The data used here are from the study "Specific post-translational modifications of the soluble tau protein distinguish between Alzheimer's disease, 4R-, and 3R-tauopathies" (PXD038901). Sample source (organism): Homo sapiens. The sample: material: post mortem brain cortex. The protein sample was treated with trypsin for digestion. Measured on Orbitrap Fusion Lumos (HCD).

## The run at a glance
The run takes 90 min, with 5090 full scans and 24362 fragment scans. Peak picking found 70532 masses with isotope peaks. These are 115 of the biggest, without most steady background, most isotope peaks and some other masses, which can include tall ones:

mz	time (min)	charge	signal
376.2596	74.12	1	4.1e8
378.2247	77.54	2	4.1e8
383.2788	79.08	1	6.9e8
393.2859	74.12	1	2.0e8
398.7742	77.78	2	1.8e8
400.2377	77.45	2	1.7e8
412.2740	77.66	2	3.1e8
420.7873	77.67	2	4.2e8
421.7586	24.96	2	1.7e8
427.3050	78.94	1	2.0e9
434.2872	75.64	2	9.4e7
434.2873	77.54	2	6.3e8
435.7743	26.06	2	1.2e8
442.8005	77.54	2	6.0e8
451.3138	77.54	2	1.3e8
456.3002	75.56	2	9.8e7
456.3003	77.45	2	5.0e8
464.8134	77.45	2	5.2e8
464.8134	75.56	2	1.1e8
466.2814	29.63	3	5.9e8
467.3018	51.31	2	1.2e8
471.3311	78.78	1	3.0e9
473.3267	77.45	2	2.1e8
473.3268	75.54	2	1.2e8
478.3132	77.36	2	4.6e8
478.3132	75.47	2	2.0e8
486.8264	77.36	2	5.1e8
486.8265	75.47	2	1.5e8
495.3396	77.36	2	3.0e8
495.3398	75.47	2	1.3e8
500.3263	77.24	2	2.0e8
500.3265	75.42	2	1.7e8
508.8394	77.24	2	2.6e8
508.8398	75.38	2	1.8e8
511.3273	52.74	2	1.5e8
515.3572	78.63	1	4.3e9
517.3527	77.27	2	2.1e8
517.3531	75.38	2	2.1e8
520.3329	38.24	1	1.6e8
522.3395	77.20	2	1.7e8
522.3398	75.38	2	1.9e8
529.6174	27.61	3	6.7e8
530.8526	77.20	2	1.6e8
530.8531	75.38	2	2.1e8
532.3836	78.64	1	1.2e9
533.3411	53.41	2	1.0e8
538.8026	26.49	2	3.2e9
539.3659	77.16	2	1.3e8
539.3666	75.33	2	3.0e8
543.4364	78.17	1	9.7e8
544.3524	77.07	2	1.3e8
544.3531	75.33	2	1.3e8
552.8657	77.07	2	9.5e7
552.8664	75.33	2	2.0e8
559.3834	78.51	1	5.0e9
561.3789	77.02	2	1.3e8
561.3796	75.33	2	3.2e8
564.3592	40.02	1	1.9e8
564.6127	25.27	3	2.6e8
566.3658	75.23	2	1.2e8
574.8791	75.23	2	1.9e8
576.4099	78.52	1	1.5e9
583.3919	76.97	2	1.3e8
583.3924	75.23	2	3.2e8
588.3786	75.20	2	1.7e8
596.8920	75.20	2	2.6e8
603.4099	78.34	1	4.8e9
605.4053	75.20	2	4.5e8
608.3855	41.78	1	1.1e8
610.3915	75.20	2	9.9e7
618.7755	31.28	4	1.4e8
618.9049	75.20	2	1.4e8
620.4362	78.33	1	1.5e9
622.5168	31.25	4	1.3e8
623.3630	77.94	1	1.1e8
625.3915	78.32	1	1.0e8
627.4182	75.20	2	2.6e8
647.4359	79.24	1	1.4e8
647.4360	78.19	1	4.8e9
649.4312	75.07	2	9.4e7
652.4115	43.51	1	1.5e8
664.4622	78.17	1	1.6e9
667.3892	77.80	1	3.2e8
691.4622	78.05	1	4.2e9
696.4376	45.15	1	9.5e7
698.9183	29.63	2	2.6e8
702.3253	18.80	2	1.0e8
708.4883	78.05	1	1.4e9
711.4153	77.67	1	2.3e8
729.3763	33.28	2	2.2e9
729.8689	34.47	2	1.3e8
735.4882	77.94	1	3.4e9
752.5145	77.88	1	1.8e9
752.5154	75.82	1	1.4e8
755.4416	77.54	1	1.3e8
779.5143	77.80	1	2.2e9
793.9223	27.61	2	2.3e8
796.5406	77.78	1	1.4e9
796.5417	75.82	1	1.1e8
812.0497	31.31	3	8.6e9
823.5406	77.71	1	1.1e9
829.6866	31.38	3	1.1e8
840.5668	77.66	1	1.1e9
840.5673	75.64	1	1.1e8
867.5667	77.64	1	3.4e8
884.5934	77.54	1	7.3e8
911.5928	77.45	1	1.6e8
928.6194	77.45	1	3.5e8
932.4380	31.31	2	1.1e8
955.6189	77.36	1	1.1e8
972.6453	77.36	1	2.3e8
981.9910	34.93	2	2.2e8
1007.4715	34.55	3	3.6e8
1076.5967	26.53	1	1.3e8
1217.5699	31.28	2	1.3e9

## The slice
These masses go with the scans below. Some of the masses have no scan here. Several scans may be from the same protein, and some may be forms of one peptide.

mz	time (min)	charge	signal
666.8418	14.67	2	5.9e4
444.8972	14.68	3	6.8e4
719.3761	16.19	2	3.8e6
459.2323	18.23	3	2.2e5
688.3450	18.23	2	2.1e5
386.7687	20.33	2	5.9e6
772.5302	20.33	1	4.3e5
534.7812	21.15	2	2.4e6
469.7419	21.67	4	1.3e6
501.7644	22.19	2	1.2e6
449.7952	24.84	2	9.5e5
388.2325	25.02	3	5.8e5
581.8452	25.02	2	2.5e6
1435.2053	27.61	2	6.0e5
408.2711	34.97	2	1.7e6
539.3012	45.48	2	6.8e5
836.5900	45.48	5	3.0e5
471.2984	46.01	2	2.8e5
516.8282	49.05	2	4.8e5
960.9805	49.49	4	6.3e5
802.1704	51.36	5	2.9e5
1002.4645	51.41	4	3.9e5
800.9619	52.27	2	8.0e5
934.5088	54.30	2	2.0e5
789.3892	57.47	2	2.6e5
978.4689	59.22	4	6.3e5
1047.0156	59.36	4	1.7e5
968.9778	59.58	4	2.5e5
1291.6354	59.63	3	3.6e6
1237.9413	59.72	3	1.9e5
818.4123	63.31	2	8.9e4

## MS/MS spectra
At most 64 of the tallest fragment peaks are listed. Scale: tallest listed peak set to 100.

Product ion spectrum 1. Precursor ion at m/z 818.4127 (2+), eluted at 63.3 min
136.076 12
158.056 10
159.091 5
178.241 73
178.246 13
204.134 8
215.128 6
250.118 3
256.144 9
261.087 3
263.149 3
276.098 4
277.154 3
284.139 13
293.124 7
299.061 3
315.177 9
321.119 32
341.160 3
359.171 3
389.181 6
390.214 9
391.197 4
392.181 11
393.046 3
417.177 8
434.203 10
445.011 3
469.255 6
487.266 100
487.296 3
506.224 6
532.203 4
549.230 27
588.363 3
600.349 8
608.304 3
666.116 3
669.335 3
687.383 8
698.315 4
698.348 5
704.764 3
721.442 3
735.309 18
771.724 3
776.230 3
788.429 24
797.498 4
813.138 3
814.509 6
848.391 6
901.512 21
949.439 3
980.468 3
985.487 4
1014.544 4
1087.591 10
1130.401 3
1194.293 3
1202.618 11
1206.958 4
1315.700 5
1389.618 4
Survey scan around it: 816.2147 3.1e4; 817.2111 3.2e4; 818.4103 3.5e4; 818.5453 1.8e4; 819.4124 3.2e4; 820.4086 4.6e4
Peak assignments: 487.27: y4; 321.12: b2; 549.23: b4; 788.43: y7; 901.51: y8; 735.31: b5; 284.14: internal PW; 136.08: imm Y; 1202.62: y10; 392.18: internal YLD; 434.20: b3; 1087.59: y9; 158.06: b1; 256.14: internal PW-CO; 390.21: y3; 687.38: y6; 204.13: y2; 600.35: y5; 417.18: b3-NH3; 293.12: a2; 469.26: y4-H2O; 848.39: b6; 1315.70: y11; 159.09: imm W; 532.20: b4-NH3; 949.44: b7; 277.15: internal YL; 341.16: internal PWG
Sequence: (carb)-NYLDWLTSIPWGK [probable, 90%]
From: Lon protease homolog, mitochondrial (LONP1, P36776)

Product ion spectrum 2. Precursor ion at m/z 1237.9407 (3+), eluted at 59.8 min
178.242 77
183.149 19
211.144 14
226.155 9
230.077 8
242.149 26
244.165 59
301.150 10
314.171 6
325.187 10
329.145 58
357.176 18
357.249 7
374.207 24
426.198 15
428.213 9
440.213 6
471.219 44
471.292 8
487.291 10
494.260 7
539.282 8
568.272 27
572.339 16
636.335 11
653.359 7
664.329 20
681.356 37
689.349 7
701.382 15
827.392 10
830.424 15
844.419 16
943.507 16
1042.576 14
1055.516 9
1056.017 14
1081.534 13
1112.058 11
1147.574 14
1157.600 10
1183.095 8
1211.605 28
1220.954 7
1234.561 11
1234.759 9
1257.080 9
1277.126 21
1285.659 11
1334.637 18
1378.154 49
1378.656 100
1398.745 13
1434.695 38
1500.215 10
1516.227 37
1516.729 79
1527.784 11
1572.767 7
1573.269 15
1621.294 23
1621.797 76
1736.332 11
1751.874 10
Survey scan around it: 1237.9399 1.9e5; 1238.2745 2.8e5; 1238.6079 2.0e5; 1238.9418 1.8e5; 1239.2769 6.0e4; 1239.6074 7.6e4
Peak assignments: 1378.66: y26++ isotope; 1516.73: y28++ isotope; 244.17: y2; 329.15: internal VDN; 1378.15: y26++; 471.22: b4; 1434.70: y27++; 681.36: b6; 1516.23: y28++; 1211.61: y23++; 568.27: b5; 242.15: b2; 374.21: internal PIY; 1277.13: y24++; 664.33: b6-NH3; 183.15: internal PI-CO; 357.18: b3; 1334.64: y25++; 572.34: y5; 943.51: y8; 844.42: b7; 830.42: y7; 701.38: y6; 1573.27: y29++ isotope; 426.20: internal VDNP; 211.14: internal PI; 1056.02: y19++ isotope; 1042.58: y9; 1147.57: y21++; 1398.75: y12; 1285.66: y11; 1527.78: y13; 1112.06: y20++; 827.39: b7-NH3; 1157.60: y10; 487.29: internal PIYL; 1751.87: y15; 325.19: internal NPI; 1055.52: y19++; 226.16: y2-H2O; 230.08: internal DN; 1183.10: y22++; 471.29: y4; 689.35: internal PIYLSD; 357.25: y3; 653.36: a6; 1572.77: y29++; 440.21: internal DNPI
Sequence: (carb)-VVDNPIYLSDMGAALTGAESHELQDVLEETNIPK [favoured, 80%]
From: Lon protease homolog, mitochondrial (LONP1, P36776), if the peptide is right

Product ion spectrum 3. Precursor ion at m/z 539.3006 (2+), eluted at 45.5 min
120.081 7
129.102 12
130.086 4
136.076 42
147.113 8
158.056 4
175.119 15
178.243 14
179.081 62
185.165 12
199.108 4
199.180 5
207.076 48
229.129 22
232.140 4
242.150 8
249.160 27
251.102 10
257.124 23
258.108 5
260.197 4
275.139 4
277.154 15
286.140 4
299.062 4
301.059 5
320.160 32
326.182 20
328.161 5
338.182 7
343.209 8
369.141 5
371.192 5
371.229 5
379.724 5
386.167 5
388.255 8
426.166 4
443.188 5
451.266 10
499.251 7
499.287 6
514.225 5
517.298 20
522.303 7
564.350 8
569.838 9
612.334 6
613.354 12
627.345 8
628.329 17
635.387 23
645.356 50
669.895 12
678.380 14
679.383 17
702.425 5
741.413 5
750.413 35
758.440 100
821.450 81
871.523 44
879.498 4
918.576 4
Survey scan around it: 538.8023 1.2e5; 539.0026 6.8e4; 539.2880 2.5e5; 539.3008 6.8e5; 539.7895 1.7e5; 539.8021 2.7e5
Peak assignments: 758.44: y6; 179.08: a1; 645.36: y5; 207.08: b1; 871.52: y7; 136.08: imm Y; 320.16: b2; 517.30: y4; 628.33: y5-NH3; 129.10: y1-H2O; 627.35: y5-H2O; 242.15: internal LQ; 147.11: y1; 388.26: y3; 499.25: internal LQEQ; 499.29: y4-H2O; 379.72: y6++; 386.17: internal QEQ; 258.11: internal QE; 371.23: y3-NH3; 741.41: y6-NH3; 371.19: internal LQE; 130.09: y1-NH3; 260.20: y2
Sequence: (carb)-YLLQEQLK [probable, 90%]
From: Lon protease homolog, mitochondrial (LONP1, P36776)

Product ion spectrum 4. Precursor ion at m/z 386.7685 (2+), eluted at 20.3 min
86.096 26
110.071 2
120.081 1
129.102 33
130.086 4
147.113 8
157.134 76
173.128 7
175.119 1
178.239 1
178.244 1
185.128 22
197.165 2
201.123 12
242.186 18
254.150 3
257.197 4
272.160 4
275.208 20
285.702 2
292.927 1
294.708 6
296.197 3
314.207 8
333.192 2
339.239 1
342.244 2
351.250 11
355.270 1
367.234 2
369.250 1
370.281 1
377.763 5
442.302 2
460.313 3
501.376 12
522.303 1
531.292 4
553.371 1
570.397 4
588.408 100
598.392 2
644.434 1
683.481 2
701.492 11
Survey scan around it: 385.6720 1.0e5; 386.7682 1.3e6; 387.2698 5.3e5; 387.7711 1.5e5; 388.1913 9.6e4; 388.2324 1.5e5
Peak assignments: 588.41: y5; 157.13: a2; 129.10: y1-H2O; 86.10: imm L/I; 185.13: b2; 275.21: y2; 242.19: internal LK; 201.12: internal LS; 501.38: y4; 351.25: y6++; 701.49: y6; 314.21: internal LSL; 147.11: y1; 173.13: internal LS-CO; 294.71: y5++; 377.76: prec-H2O++; 272.16: b3; 257.20: y2-H2O; 130.09: y1-NH3; 570.40: y5-H2O; 254.15: b3-H2O; 296.20: internal LSL-H2O; 367.23: b4-H2O; 285.70: y5-H2O++; 342.24: y6-H2O++; 442.30: internal SLLK; 683.48: y6-H2O; 370.28: y3-H2O; 355.27: internal LLK
Sequence: ALSLLKK [secure, 99%]
From: Lon protease homolog, mitochondrial (LONP1, P36776)

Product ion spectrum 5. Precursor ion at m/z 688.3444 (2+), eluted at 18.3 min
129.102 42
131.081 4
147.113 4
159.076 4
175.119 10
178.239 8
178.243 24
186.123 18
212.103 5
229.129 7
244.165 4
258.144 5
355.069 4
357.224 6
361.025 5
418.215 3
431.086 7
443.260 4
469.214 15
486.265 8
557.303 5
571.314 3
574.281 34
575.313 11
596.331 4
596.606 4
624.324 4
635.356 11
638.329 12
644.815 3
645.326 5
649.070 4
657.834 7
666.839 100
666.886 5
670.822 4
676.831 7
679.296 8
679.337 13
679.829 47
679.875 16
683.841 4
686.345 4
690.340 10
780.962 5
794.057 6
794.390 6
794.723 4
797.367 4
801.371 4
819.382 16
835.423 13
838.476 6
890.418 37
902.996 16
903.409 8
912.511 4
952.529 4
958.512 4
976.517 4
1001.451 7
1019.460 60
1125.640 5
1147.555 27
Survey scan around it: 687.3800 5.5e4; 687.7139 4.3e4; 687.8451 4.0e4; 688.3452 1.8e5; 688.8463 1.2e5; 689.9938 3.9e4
Peak assignments: 1019.46: y9; 679.83: prec-NH3++; 890.42: y8; 574.28: y10++; 1147.56: y10; 819.38: y7; 679.34: prec-H2O++; 638.33: y11++; 575.31: y5; 175.12: y1; 690.34: y6; 486.27: b4; 1001.45: y9-H2O; 229.13: b2; 357.22: b3; 557.30: b5; 258.14: internal KE; 212.10: b2-NH3; 801.37: b7; 686.35: b6; 159.08: internal SA; 131.08: internal SA-CO
Sequence: (carb)-GKKEAEDELSAR [probable, 85%]
From: Lon protease homolog, mitochondrial (LONP1, P36776)

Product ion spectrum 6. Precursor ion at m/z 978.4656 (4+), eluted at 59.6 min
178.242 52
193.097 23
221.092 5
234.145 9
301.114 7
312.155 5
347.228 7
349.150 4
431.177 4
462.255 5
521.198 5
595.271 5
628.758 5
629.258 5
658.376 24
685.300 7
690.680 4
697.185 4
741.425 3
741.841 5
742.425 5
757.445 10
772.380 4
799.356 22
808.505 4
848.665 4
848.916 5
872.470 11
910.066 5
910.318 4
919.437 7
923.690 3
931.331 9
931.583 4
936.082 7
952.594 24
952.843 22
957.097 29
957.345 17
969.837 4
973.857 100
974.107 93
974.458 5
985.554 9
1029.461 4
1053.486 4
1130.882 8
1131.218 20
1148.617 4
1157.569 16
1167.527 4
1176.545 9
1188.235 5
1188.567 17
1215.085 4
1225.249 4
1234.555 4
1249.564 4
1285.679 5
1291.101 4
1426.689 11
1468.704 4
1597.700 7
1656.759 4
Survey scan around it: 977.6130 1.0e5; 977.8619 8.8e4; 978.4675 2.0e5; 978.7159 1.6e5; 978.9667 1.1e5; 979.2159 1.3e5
Peak assignments: 658.38: y6; 193.10: a2; 1131.22: y30+++ isotope; 1188.57: y32+++ isotope; 1157.57: y20++; 872.47: y8; 757.45: y7; 985.55: y9; 234.15: y2; 1130.88: y30+++; 301.11: internal QGD; 347.23: y3; 1597.70: b15; 221.09: b2; 1188.24: y32+++; 462.26: y4; 521.20: b5; 1285.68: y11; 312.16: internal DVP; 1148.62: y10; 349.15: b3; 1215.09: y21++
Sequence: GYQGDPSSALLELLDPEQNANFLDHYLDVPVDLSK and a potassium ion in place of a proton (+37.956 Da), position not fixed by the fragments [uncertain, 40%]
From: Lon protease homolog, mitochondrial (LONP1, P36776), if the peptide is right

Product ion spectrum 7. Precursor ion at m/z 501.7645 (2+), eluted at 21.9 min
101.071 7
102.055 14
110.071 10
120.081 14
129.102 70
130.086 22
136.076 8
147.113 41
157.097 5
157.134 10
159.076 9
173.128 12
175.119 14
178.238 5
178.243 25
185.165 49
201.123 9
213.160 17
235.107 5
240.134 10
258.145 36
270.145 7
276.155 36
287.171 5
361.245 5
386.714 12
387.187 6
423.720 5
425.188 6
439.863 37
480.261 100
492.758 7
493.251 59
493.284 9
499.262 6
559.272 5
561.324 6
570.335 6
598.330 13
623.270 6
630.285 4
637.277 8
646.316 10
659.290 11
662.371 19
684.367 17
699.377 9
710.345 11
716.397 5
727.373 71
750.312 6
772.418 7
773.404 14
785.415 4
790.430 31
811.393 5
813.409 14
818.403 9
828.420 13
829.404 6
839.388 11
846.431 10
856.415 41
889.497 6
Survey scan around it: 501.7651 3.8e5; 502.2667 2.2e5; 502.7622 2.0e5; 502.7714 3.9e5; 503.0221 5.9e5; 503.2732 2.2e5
Peak assignments: 727.37: b6; 129.10: a1; 493.25: prec-NH3++; 856.42: b7; 147.11: y1; 276.16: y2; 258.15: y2-H2O; 130.09: y1-NH3; 102.06: imm E; 828.42: y7-H2O; 598.33: b5; 710.35: b6-NH3; 839.39: b7-NH3; 846.43: y7; 699.38: a6; 492.76: prec-H2O++; 499.26: b4; 387.19: y3-H2O; 829.40: y7-NH3; 570.34: a5; 423.72: y7++; 157.10: b1
Sequence: (carb)-LGREVEEK [probable, 85%]
From: Lon protease homolog, mitochondrial (LONP1, P36776)

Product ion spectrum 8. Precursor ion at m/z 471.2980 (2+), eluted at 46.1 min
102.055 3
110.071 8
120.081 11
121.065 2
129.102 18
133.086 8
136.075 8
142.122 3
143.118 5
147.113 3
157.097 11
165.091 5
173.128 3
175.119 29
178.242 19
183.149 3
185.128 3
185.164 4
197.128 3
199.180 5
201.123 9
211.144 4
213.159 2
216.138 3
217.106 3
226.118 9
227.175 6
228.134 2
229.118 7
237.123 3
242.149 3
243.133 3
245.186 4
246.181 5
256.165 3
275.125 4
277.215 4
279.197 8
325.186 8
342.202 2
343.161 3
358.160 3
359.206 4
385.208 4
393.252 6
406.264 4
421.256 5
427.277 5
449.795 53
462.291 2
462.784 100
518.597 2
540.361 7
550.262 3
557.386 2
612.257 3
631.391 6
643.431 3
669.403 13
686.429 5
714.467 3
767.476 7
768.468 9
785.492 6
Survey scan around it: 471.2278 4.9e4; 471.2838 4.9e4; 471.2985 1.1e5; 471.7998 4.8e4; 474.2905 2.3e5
Peak assignments: 462.78: prec-NH3++; 175.12: y1; 129.10: a1; 669.40: y5-NH3; 157.10: b1; 201.12: internal VE-CO; 768.47: y6-NH3; 279.20: y4++; 767.48: b6; 540.36: y4-NH3; 229.12: internal VE; 227.18: internal LL; 393.25: y6++; 785.49: y6; 686.43: y5; 199.18: internal LL-CO; 427.28: y3-NH3; 385.21: b3; 243.13: internal EL; 256.17: b2; 102.06: imm E; 557.39: y4; 462.29: prec-H2O++; 342.20: internal VEL
Sequence: (carb)-LVELLRR [probable, 90%]
From: Lon protease homolog, mitochondrial (LONP1, P36776)

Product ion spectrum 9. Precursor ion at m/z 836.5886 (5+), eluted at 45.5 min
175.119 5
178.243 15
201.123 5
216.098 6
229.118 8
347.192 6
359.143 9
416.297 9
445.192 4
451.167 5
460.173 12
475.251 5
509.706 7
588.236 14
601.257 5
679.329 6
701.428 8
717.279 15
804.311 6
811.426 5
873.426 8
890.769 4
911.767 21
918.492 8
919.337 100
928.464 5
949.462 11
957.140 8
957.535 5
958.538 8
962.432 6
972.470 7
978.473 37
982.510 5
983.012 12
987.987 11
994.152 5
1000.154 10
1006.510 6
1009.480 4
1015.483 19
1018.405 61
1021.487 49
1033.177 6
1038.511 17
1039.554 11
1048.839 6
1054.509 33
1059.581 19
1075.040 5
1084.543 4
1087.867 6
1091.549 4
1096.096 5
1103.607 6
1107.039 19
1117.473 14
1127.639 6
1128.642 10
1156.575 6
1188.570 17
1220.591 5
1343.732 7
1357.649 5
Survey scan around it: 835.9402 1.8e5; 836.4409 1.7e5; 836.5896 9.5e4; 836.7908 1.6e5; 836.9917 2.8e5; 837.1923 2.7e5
Peak assignments: 919.34: b8; 1018.41: b9; 1021.49: y26+++; 978.47: y25+++; 1054.51: y27+++; 911.77: y23+++; 1107.04: y19++; 1188.57: y20++; 1038.51: y18++; 717.28: b6; 1117.47: b10; 588.24: b5; 460.17: b8++; 949.46: y24+++; 987.99: y17++; 416.30: y3; 359.14: b6++; 229.12: internal VE; 701.43: y6; 873.43: y22+++; 509.71: b9++; 1156.58: y20-CH4SO++; 804.31: b7; 679.33: y11++; 1006.51: y18-CH4SO++; 451.17: b8-H2O++; 1357.65: y11; 1075.04: y19-CH4SO++; 175.12: y1; 201.12: internal SL; 1220.59: y10; 1091.55: y9; 445.19: internal ESLD
Sequence: RDDSNESDVVESLDEIYHTGTFAQIHEM(ox)QDLGDKLR [secure, 99%]
From: Lon protease homolog, mitochondrial (LONP1, P36776)

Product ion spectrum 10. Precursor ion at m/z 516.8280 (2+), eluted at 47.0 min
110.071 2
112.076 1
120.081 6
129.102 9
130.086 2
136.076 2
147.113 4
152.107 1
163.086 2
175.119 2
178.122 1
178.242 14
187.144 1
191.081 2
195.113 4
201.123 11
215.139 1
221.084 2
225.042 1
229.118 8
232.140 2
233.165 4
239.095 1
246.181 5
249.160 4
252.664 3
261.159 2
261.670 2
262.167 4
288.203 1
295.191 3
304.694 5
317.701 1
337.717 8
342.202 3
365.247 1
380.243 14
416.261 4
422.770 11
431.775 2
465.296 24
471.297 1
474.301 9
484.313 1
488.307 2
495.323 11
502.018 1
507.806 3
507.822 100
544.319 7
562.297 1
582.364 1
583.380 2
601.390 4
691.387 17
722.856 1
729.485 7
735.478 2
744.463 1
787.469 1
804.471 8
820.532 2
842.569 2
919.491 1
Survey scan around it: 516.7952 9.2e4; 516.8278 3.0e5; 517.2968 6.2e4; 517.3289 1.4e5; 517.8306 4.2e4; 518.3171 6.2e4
Peak assignments: 507.82: prec-H2O++; 129.10: y1-H2O; 729.49: y6; 120.08: imm F; 246.18: y2; 147.11: y1; 601.39: y5; 342.20: internal IEV; 163.09: a1; 842.57: y7; 130.09: y1-NH3; 191.08: b1; 583.38: y5-H2O; 488.31: y4; 484.31: internal KIIE; 787.47: b6; 365.25: y6++
Sequence: (carb)-FIKIIEVK [favoured, 75%]
From: Lon protease homolog, mitochondrial (LONP1, P36776), if the peptide is right

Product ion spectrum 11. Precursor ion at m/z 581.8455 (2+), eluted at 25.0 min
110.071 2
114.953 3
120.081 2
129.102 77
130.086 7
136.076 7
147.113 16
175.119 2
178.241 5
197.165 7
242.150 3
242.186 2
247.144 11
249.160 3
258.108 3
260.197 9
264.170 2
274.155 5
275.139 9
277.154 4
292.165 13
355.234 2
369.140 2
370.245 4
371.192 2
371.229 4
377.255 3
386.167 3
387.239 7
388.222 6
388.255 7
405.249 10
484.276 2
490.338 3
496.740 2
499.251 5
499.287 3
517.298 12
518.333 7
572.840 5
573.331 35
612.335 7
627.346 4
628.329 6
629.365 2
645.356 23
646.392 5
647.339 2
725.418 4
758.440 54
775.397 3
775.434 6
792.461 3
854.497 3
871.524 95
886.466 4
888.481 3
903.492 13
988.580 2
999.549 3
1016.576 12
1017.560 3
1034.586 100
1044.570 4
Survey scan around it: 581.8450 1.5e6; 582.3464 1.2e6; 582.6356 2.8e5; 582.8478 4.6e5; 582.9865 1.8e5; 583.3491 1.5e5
Relative to scan 3, this peptide measures about 85.09 Da heavier. Recurring here: that scan's y1, y2, y3, y4, y5, y6 and y7. Shifted by that mass: that scan's b1 to 292.17 (b2 here), b2 to 405.25 (b3 here).
Peak assignments: 1034.59: y8; 871.52: y7; 129.10: y1-H2O; 758.44: y6; 573.33: prec-NH3++; 645.36: y5; 147.11: y1; 903.49: b7; 292.17: b2; 517.30: y4; 1016.58: b8; 405.25: b3; 275.14: b2-NH3; 260.20: y2; 387.24: b3-H2O; 518.33: b4; 388.26: y3; 136.08: imm Y; 130.09: y1-NH3; 628.33: y5-NH3; 775.43: b6; 388.22: b6++; 572.84: prec-H2O++; 499.25: internal LQEQ; 274.16: b2-H2O; 646.39: b5; 886.47: b7-NH3; 627.35: y5-H2O; 370.25: y3-H2O; 371.23: y3-NH3; 277.15: internal YL; 249.16: internal YL-CO; 1017.56: y8-NH3; 377.26: a3; 258.11: internal QE; 386.17: internal QEQ; 242.15: internal LQ; 490.34: a4; 999.55: b8-NH3; 499.29: y4-H2O; 854.50: y7-NH3; 264.17: a2; 629.37: b5-NH3; 484.28: internal LLQE; 988.58: a8; 371.19: internal LQE; 355.23: internal LLQ; 242.19: y2-H2O
Sequence: KYLLQEQLK [secure, 99%]
From: Lon protease homolog, mitochondrial (LONP1, P36776)

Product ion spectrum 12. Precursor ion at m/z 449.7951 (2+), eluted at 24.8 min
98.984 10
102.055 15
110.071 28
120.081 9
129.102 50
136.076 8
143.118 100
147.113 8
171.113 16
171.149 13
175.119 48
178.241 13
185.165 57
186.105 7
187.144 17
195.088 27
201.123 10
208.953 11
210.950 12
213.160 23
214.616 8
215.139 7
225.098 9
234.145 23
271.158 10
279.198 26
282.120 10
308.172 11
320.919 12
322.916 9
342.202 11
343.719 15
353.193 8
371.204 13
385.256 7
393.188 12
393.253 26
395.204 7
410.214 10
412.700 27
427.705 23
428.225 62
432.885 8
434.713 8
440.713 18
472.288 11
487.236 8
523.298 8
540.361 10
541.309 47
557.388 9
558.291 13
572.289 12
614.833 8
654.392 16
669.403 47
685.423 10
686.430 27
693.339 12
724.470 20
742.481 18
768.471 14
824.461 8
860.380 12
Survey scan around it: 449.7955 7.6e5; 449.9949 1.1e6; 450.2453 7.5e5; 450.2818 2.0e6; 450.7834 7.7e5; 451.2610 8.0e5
Compared with scan 8, this peptide measures about 43.01 Da lighter. Recurring here: scan 8's y1, y4, y4++, y5 and y6++. Shifted by that mass: that scan's b2 to 213.16, b3 to 342.20, b6 to 724.47.
Peak assignments: 185.17: a2; 175.12: y1; 669.40: y5-NH3; 686.43: y5; 393.25: y6++; 279.20: y4++; 213.16: b2; 724.47: b6; 343.72: y5++; 102.06: imm E; 768.47: y6-NH3; 342.20: b3; 540.36: y4-NH3; 557.39: y4
Sequence: LVELLRR [probable, 85%]
From: Lon protease homolog, mitochondrial (LONP1, P36776)

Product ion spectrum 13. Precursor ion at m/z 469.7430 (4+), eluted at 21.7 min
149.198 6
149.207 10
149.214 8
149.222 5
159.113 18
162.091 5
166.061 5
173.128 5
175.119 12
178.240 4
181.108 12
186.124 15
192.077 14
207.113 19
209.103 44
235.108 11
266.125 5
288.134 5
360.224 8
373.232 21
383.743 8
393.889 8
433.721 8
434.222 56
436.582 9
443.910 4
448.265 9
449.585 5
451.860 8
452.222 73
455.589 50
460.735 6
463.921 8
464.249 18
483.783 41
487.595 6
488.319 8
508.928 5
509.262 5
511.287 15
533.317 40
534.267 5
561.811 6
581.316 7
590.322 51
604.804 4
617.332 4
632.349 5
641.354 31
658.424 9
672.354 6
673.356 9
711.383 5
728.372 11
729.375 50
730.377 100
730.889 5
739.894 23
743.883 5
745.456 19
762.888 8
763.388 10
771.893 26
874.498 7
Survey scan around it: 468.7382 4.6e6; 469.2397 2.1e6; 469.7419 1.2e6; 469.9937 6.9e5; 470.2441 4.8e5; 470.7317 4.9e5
Peak assignments: 483.78: y8++; 533.32: y9++; 641.35: y11++; 771.89: y14++; 739.89: y14-CH4SO++; 207.11: a2; 175.12: y1; 235.11: b2; 763.39: y14-H2O++ isotope; 448.27: y7++; 383.74: y6++; 762.89: y14-H2O++; 632.35: y11-H2O++
Sequence: FSVGGM(ox)TDVAEIKGHRR [secure, 99%]
From: Lon protease homolog, mitochondrial (LONP1, P36776)

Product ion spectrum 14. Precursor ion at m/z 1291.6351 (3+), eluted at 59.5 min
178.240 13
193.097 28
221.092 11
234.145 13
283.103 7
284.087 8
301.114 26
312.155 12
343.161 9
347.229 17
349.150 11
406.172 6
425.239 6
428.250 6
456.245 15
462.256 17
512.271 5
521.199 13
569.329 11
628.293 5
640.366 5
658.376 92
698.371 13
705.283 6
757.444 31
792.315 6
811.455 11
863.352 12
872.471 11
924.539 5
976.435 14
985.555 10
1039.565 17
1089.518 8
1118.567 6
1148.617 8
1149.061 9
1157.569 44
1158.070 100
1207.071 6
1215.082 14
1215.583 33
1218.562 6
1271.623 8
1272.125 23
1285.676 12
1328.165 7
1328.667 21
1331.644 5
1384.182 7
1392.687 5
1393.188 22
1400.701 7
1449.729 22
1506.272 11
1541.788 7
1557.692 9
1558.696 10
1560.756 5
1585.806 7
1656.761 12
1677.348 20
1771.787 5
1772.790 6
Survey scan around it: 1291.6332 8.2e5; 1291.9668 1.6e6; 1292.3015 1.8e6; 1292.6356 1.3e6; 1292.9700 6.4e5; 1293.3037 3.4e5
Peak assignments: 1158.07: y20++ isotope; 658.38: y6; 1157.57: y20++; 1215.58: y21++ isotope; 757.44: y7; 193.10: a2; 301.11: internal QGD; 1328.67: y23++ isotope; 462.26: y4; 347.23: y3; 456.25: internal PSSAL; 1215.08: y21++; 976.44: b10; 521.20: b5; 234.15: y2; 312.16: internal DVP; 863.35: b9; 1285.68: y11; 349.15: b3; 221.09: b2; 872.47: y8; 569.33: internal PSSALL; 985.56: y9; 343.16: internal PSSA; 1149.06: y20-NH3++; 1089.52: b11; 1148.62: y10; 1271.62: y22++; 1400.70: y12; 1328.17: y23++; 1384.18: y24-NH3++; 792.32: b8; 705.28: b7; 425.24: internal LDVP; 1218.56: b12; 406.17: b4; 1392.69: y24++; 512.27: internal PVDLS; 640.37: y6-H2O; 1331.64: b13
Sequence: GYQGDPSSALLELLDPEQNANFLDHYLDVPVDLSK [secure, 99%]
From: Lon protease homolog, mitochondrial (LONP1, P36776)

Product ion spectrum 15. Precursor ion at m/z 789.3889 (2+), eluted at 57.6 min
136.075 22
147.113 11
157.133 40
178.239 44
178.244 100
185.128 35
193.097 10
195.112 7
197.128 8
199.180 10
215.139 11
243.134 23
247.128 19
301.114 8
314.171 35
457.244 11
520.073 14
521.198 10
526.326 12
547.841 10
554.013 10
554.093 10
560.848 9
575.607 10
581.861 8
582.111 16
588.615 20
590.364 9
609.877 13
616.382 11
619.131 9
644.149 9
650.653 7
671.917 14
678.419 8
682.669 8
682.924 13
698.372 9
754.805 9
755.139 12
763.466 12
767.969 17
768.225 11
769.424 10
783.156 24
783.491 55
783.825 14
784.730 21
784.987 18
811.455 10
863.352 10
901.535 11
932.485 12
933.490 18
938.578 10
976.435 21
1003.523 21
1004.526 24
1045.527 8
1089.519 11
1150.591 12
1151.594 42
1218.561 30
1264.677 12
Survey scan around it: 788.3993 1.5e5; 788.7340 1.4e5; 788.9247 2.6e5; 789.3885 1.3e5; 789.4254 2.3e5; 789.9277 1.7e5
Relative to scan 14, the neutral mass is about 2295.12 Da lighter. The peaks in common include scan 14's b5, b9, b10, b11 and b12.
Peak assignments: 1218.56: b12; 136.08: imm Y; 976.44: b10; 247.13: y2; 1089.52: b11; 521.20: b5; 863.35: b9; 193.10: a2
Sequence: GYQGDPSSALLELLD [favoured, 80%]
From: Lon protease homolog, mitochondrial (LONP1, P36776), if the peptide is right

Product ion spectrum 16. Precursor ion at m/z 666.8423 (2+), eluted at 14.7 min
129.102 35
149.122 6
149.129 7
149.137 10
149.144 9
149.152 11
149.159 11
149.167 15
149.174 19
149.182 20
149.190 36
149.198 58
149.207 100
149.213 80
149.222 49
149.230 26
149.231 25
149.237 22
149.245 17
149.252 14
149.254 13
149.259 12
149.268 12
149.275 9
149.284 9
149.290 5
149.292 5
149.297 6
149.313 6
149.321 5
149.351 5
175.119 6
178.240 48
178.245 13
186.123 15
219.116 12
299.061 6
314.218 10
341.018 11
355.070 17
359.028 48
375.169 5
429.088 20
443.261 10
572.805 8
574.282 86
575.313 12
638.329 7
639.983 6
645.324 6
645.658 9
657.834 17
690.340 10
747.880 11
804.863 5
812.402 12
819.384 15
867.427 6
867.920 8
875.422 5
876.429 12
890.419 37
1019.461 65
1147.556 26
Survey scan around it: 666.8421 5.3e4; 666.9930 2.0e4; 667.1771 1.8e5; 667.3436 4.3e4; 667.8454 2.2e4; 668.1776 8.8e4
Compared with scan 5, the neutral mass is about 43.00 Da lighter. The peaks in common include scan 5's y5, y6, y7, y8, y9, y10, y10++ and y11++. Shifted by that mass: that scan's b2 to 186.12, b3 to 314.22, b4 to 443.26.
Peak assignments: 574.28: y10++; 1019.46: y9; 890.42: y8; 1147.56: y10; 657.83: prec-H2O++; 819.38: y7; 186.12: b2; 575.31: y5; 443.26: b4; 314.22: b3; 690.34: y6; 638.33: y11++; 175.12: y1
Sequence: GKKEAEDELSAR [secure, 99%]
From: Lon protease homolog, mitochondrial (LONP1, P36776)

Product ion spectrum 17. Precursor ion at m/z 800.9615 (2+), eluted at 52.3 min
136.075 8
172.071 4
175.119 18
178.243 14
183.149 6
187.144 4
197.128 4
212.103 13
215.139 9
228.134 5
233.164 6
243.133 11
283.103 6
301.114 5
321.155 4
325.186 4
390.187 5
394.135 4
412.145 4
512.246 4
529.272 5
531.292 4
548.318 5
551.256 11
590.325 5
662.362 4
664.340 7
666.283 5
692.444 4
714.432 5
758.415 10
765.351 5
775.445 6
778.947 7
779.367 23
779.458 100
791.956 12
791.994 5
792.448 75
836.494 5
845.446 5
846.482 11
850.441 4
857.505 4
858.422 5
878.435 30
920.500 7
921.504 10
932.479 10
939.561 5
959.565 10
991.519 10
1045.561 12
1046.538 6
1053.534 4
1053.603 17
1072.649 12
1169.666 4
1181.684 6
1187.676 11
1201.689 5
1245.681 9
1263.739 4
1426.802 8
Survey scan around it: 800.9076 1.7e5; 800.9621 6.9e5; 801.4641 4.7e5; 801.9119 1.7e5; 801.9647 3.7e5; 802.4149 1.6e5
Peak assignments: 792.45: prec-NH3++; 175.12: y1; 1053.60: b9; 1072.65: y9; 791.96: prec-H2O++; 846.48: y7; 1187.68: y10; 959.57: y8; 758.42: y6-NH3; 1426.80: b12; 136.08: imm Y; 775.45: y6; 529.27: b4; 548.32: y4; 939.56: b8; 531.29: y4-NH3; 325.19: internal LNP; 1263.74: b11; 662.36: y5; 1169.67: y10-H2O; 512.25: b4-NH3; 321.16: y2-NH3
Sequence: (carb)-TIRDIIALNPLYR [favoured, 65%]
From: Lon protease homolog, mitochondrial (LONP1, P36776), if the peptide is right

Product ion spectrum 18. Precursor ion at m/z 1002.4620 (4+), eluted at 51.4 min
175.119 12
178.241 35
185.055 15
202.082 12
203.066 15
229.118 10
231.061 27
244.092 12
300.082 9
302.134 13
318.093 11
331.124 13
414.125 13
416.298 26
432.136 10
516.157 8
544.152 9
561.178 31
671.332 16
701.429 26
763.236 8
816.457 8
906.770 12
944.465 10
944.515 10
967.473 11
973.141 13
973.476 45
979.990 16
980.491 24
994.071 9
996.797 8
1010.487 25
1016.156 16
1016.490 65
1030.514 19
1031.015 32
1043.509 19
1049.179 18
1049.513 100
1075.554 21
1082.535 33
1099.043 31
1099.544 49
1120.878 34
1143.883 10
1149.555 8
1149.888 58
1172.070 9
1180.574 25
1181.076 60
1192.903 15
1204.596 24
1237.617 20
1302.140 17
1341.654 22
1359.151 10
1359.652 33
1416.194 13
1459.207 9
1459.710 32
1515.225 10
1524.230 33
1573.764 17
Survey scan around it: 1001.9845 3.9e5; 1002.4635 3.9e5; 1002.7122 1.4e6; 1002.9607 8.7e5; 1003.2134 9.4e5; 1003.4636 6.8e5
Relative to scan 9, the neutral mass is about 172.09 Da lighter. The peaks in common include that scan's y1, y3 and y6.
Peak assignments: 1181.08: y20++ isotope; 1099.54: y19++ isotope; 1031.02: y18++ isotope; 561.18: b5; 1099.04: y19++; 231.06: b2; 416.30: y3; 701.43: y6; 1180.57: y20++; 980.49: y17++ isotope; 1204.60: y10; 1341.65: y11; 1075.55: y9; 1030.51: y18++; 1049.18: y27+++; 1016.16: y26+++; 979.99: y17++; 671.33: y11++; 203.07: a2; 302.13: internal SDV; 331.12: internal SNE; 414.13: b4-H2O; 973.14: y25+++; 175.12: y1; 318.09: b3; 432.14: b4; 1359.15: y23++; 944.52: y8; 1515.23: y26-NH3++; 544.15: b5-NH3; 1459.21: y25++; 300.08: b3-H2O; 1172.07: y20-NH3++; 763.24: b7; 1149.56: y30+++; 816.46: y7
Sequence: DDSNESDVVESLDEIYHTGTFAQIHEMQDLGDKLR [secure, 99%]
From: Lon protease homolog, mitochondrial (LONP1, P36776)

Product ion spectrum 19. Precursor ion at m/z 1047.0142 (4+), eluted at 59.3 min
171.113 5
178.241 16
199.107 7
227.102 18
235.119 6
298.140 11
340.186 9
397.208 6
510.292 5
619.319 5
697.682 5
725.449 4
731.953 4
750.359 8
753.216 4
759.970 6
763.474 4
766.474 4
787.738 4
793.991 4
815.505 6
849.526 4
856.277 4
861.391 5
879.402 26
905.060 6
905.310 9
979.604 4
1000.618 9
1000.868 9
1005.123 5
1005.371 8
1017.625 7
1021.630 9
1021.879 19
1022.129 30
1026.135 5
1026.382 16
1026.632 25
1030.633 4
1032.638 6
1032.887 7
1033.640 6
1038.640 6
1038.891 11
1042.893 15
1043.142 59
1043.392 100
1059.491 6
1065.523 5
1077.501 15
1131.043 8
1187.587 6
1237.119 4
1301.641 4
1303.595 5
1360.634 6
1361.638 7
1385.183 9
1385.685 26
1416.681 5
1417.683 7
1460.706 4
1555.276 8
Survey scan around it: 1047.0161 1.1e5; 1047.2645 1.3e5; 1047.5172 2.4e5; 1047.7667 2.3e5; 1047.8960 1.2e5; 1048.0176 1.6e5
Peak assignments: 879.40: b8; 1385.69: y24++ isotope; 1077.50: b10; 1385.18: y24++; 750.36: b7; 1417.68: b13 isotope; 1361.64: y11 isotope; 1360.63: y11; 1059.49: b10-H2O; 235.12: b2; 1416.68: b13; 619.32: b6; 1303.60: b12; 861.39: b8-H2O
Sequence: HPAELAMEPTPELPAEVLMVEVENVVHEDFQVTEEVK [uncertain, 60%]
From: Lon protease homolog, mitochondrial (LONP1, P36776), if the peptide is right

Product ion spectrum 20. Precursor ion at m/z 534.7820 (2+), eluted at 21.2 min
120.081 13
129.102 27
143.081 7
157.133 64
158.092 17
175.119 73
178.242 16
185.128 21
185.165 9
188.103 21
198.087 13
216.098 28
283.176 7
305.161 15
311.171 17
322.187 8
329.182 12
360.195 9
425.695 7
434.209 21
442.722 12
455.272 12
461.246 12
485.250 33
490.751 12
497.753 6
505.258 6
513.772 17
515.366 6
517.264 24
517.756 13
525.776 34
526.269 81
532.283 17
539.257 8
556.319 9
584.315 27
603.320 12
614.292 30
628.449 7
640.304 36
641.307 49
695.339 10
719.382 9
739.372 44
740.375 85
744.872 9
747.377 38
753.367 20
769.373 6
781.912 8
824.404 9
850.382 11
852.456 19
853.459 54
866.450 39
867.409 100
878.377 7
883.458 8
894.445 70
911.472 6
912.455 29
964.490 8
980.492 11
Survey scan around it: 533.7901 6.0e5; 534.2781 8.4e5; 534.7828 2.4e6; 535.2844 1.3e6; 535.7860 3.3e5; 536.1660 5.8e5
Peak assignments: 867.41: y6-NH3; 526.27: prec-NH3++; 175.12: y1; 894.45: b7; 157.13: a2; 866.45: a7; 747.38: b6; 525.78: prec-H2O++; 485.25: y3; 614.29: y4; 584.32: b5; 185.13: b2; 434.21: y6-NH3++; 753.37: y5-NH3; 158.09: y1-NH3; 305.16: y2-NH3; 120.08: imm F; 455.27: b4; 442.72: y6++; 490.75: y7-NH3++; 980.49: y7-NH3; 556.32: a5; 719.38: a6; 322.19: y2
Sequence: ALNREYFR [secure, 99%]
From: Lon protease homolog, mitochondrial (LONP1, P36776)
Likely also present: NTIVTSYNR, 2+, precursor 534.28. Ions: 216.10: b2; 329.18: b3; 539.26: y4; 640.30: y5; 739.37: y6; 852.46: y7

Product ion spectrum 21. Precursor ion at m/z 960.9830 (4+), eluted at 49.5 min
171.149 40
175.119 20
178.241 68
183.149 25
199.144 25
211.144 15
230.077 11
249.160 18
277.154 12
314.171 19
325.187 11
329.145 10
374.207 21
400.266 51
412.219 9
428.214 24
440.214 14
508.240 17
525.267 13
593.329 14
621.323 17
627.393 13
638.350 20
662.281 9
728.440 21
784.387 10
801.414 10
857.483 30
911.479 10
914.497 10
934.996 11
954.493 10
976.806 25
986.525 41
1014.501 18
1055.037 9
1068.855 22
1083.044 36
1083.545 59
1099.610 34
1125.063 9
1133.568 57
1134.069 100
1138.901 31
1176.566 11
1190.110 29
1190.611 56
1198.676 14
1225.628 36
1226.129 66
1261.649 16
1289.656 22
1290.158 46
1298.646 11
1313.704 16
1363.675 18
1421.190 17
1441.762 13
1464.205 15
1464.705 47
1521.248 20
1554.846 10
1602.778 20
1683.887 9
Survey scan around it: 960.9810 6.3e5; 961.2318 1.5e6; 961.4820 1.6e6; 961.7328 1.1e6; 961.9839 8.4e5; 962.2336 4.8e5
Peak assignments: 1134.07: y20++ isotope; 1226.13: y22++ isotope; 1083.55: y19++ isotope; 1133.57: y20++; 1190.61: y21++ isotope; 400.27: y3; 1464.71: y27++ isotope; 1290.16: y24++ isotope; 986.53: y8; 171.15: a2; 1083.04: y19++; 1225.63: y22++; 1099.61: y9; 857.48: y7; 1190.11: y21++; 183.15: internal PI-CO; 199.14: b2; 428.21: b4; 1289.66: y24++; 728.44: y6; 374.21: internal PIY; 175.12: y1; 638.35: b6; 314.17: b3; 249.16: internal IY-CO; 508.24: b5-NH3; 621.32: b6-NH3; 1313.70: y11; 1464.21: y27++; 211.14: internal PI; 440.21: internal DNPI; 1198.68: y10; 1441.76: y12; 525.27: b5; 627.39: y5; 277.15: internal IY; 325.19: internal NPI; 230.08: internal DN; 801.41: b7; 329.15: internal VDN; 1554.85: y13; 914.50: b8; 784.39: b7-NH3; 954.49: y16++; 1125.06: y20-NH3++; 1683.89: y14
Sequence: VVDNPIYLSDM(ox)GAALTGAESHELQDVLEETNIPKR [secure, 99%]
From: Lon protease homolog, mitochondrial (LONP1, P36776)

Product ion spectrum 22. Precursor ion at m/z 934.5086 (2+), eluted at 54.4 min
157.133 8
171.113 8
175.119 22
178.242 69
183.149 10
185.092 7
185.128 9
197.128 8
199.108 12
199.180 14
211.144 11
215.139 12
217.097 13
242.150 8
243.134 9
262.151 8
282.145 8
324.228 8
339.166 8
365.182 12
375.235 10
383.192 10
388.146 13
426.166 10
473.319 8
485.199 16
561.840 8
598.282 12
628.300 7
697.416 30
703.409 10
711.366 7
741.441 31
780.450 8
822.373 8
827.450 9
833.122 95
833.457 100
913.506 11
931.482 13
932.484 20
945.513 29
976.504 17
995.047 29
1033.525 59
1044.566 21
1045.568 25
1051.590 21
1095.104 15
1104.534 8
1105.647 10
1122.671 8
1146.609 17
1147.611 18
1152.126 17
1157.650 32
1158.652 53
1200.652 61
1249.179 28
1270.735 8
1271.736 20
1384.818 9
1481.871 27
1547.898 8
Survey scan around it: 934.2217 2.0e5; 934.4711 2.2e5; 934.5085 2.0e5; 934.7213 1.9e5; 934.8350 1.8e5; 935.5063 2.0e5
Peak assignments: 1157.65: y10; 1045.57: y9 isotope; 175.12: y1; 1044.57: y9; 485.20: b4; 388.15: b3; 931.48: y8; 598.28: b5; 1270.74: y11; 473.32: y4; 711.37: b6
Sequence: (carb)-TENPLILIDEVDKIGR [uncertain, 40%]
From: Lon protease homolog, mitochondrial (LONP1, P36776), if the peptide is right

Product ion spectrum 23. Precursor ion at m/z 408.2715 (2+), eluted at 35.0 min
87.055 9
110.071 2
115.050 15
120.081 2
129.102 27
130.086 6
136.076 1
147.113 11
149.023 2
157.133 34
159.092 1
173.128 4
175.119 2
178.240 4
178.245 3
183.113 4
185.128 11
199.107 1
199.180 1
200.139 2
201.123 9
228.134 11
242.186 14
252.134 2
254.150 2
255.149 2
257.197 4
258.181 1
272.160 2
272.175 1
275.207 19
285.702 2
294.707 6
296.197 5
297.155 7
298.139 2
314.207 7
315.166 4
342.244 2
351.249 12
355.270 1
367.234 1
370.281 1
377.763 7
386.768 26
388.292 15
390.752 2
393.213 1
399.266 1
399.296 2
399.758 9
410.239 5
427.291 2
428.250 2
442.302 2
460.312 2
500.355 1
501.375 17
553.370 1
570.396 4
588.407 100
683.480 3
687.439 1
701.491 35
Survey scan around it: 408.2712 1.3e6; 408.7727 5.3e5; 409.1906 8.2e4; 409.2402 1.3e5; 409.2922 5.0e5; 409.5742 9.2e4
Against scan 4, the neutral mass is about 43.01 Da heavier. Shared peaks include that scan's y1, y2, y4, y5, y5++, y6 and y6++. Shifted by that mass: scan 4's b2 to 228.13, b3 to 315.17.
Peak assignments: 588.41: y5; 701.49: y6; 129.10: y1-H2O; 275.21: y2; 501.38: y4; 115.05: b1; 388.29: y3; 242.19: internal LK; 351.25: y6++; 147.11: y1; 228.13: b2; 399.76: prec-NH3++; 201.12: internal LS; 87.06: a1; 297.16: b3-H2O; 314.21: internal LSL; 130.09: y1-NH3; 294.71: y5++; 410.24: b4-H2O; 296.20: internal LSL-H2O; 183.11: internal LS-H2O; 257.20: y2-H2O; 315.17: b3; 570.40: y5-H2O; 173.13: internal LS-CO; 683.48: y6-H2O; 427.29: internal LSLL; 200.14: a2; 285.70: y5-H2O++; 442.30: internal SLLK; 428.25: b4; 342.24: y6-H2O++; 370.28: y3-H2O; 399.27: prec-H2O++; 258.18: y2-NH3; 355.27: internal LLK
Sequence: (carb)-ALSLLKK [favoured, 80%]
From: Lon protease homolog, mitochondrial (LONP1, P36776), if the peptide is right

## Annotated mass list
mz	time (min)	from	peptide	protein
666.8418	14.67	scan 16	GKKEAEDELSAR	LONP1
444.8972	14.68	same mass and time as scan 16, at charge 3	GKKEAEDELSAR	LONP1
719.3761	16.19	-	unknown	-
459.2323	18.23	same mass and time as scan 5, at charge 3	(carb)-GKKEAEDELSAR	LONP1
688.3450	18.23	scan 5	(carb)-GKKEAEDELSAR	LONP1
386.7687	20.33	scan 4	ALSLLKK	LONP1
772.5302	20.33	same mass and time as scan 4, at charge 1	ALSLLKK	LONP1
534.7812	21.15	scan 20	ALNREYFR	LONP1
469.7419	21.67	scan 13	FSVGGM(ox)TDVAEIKGHRR	LONP1
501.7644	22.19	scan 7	(carb)-LGREVEEK	LONP1
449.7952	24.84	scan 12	LVELLRR	LONP1
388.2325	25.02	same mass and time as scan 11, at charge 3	KYLLQEQLK	LONP1
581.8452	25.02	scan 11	KYLLQEQLK	LONP1
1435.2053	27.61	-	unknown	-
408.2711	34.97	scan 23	(carb)-ALSLLKK (uncertain)	LONP1, if the peptide is right
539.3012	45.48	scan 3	(carb)-YLLQEQLK	LONP1
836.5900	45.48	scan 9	RDDSNESDVVESLDEIYHTGTFAQIHEM(ox)QDLGDKLR	LONP1
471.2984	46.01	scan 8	(carb)-LVELLRR	LONP1
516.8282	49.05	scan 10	(carb)-FIKIIEVK (uncertain)	LONP1, if the peptide is right
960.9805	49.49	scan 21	VVDNPIYLSDM(ox)GAALTGAESHELQDVLEETNIPKR	LONP1
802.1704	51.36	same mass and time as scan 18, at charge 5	DDSNESDVVESLDEIYHTGTFAQIHEMQDLGDKLR	LONP1
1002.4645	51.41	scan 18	DDSNESDVVESLDEIYHTGTFAQIHEMQDLGDKLR	LONP1
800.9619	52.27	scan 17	(carb)-TIRDIIALNPLYR (uncertain)	LONP1, if the peptide is right
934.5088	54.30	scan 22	(carb)-TENPLILIDEVDKIGR (only a guess)	LONP1, if the peptide is right
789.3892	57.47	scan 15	GYQGDPSSALLELLD (uncertain)	LONP1, if the peptide is right
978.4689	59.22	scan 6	GYQGDPSSALLELLDPEQNANFLDHYLDVPVDLSK with a potassium ion in place of a proton (+37.956 Da) (unlocalised) (only a guess)	LONP1, if the peptide is right
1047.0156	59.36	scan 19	HPAELAMEPTPELPAEVLMVEVENVVHEDFQVTEEVK (uncertain)	LONP1, if the peptide is right
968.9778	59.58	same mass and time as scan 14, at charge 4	GYQGDPSSALLELLDPEQNANFLDHYLDVPVDLSK	LONP1
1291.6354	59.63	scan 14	GYQGDPSSALLELLDPEQNANFLDHYLDVPVDLSK	LONP1
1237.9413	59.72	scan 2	(carb)-VVDNPIYLSDMGAALTGAESHELQDVLEETNIPK (uncertain)	LONP1, if the peptide is right
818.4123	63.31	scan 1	(carb)-NYLDWLTSIPWGK	LONP1

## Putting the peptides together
- Scans 1, 3, 4, 5, 7, 8, 9, 11, 12, 13, 14, 16, 18, 20 and 21: 13 peptides of Lon protease homolog, mitochondrial (LONP1, P36776). These scans cover residues 149-155, 170-205, 242-253, 324-358, 362-368, 379-386, 393-401, 460-472, 539-563 and 598-632 of its 959 residues. Scans 2, 6, 10, 15, 17, 19, 22 and 23 may belong here too.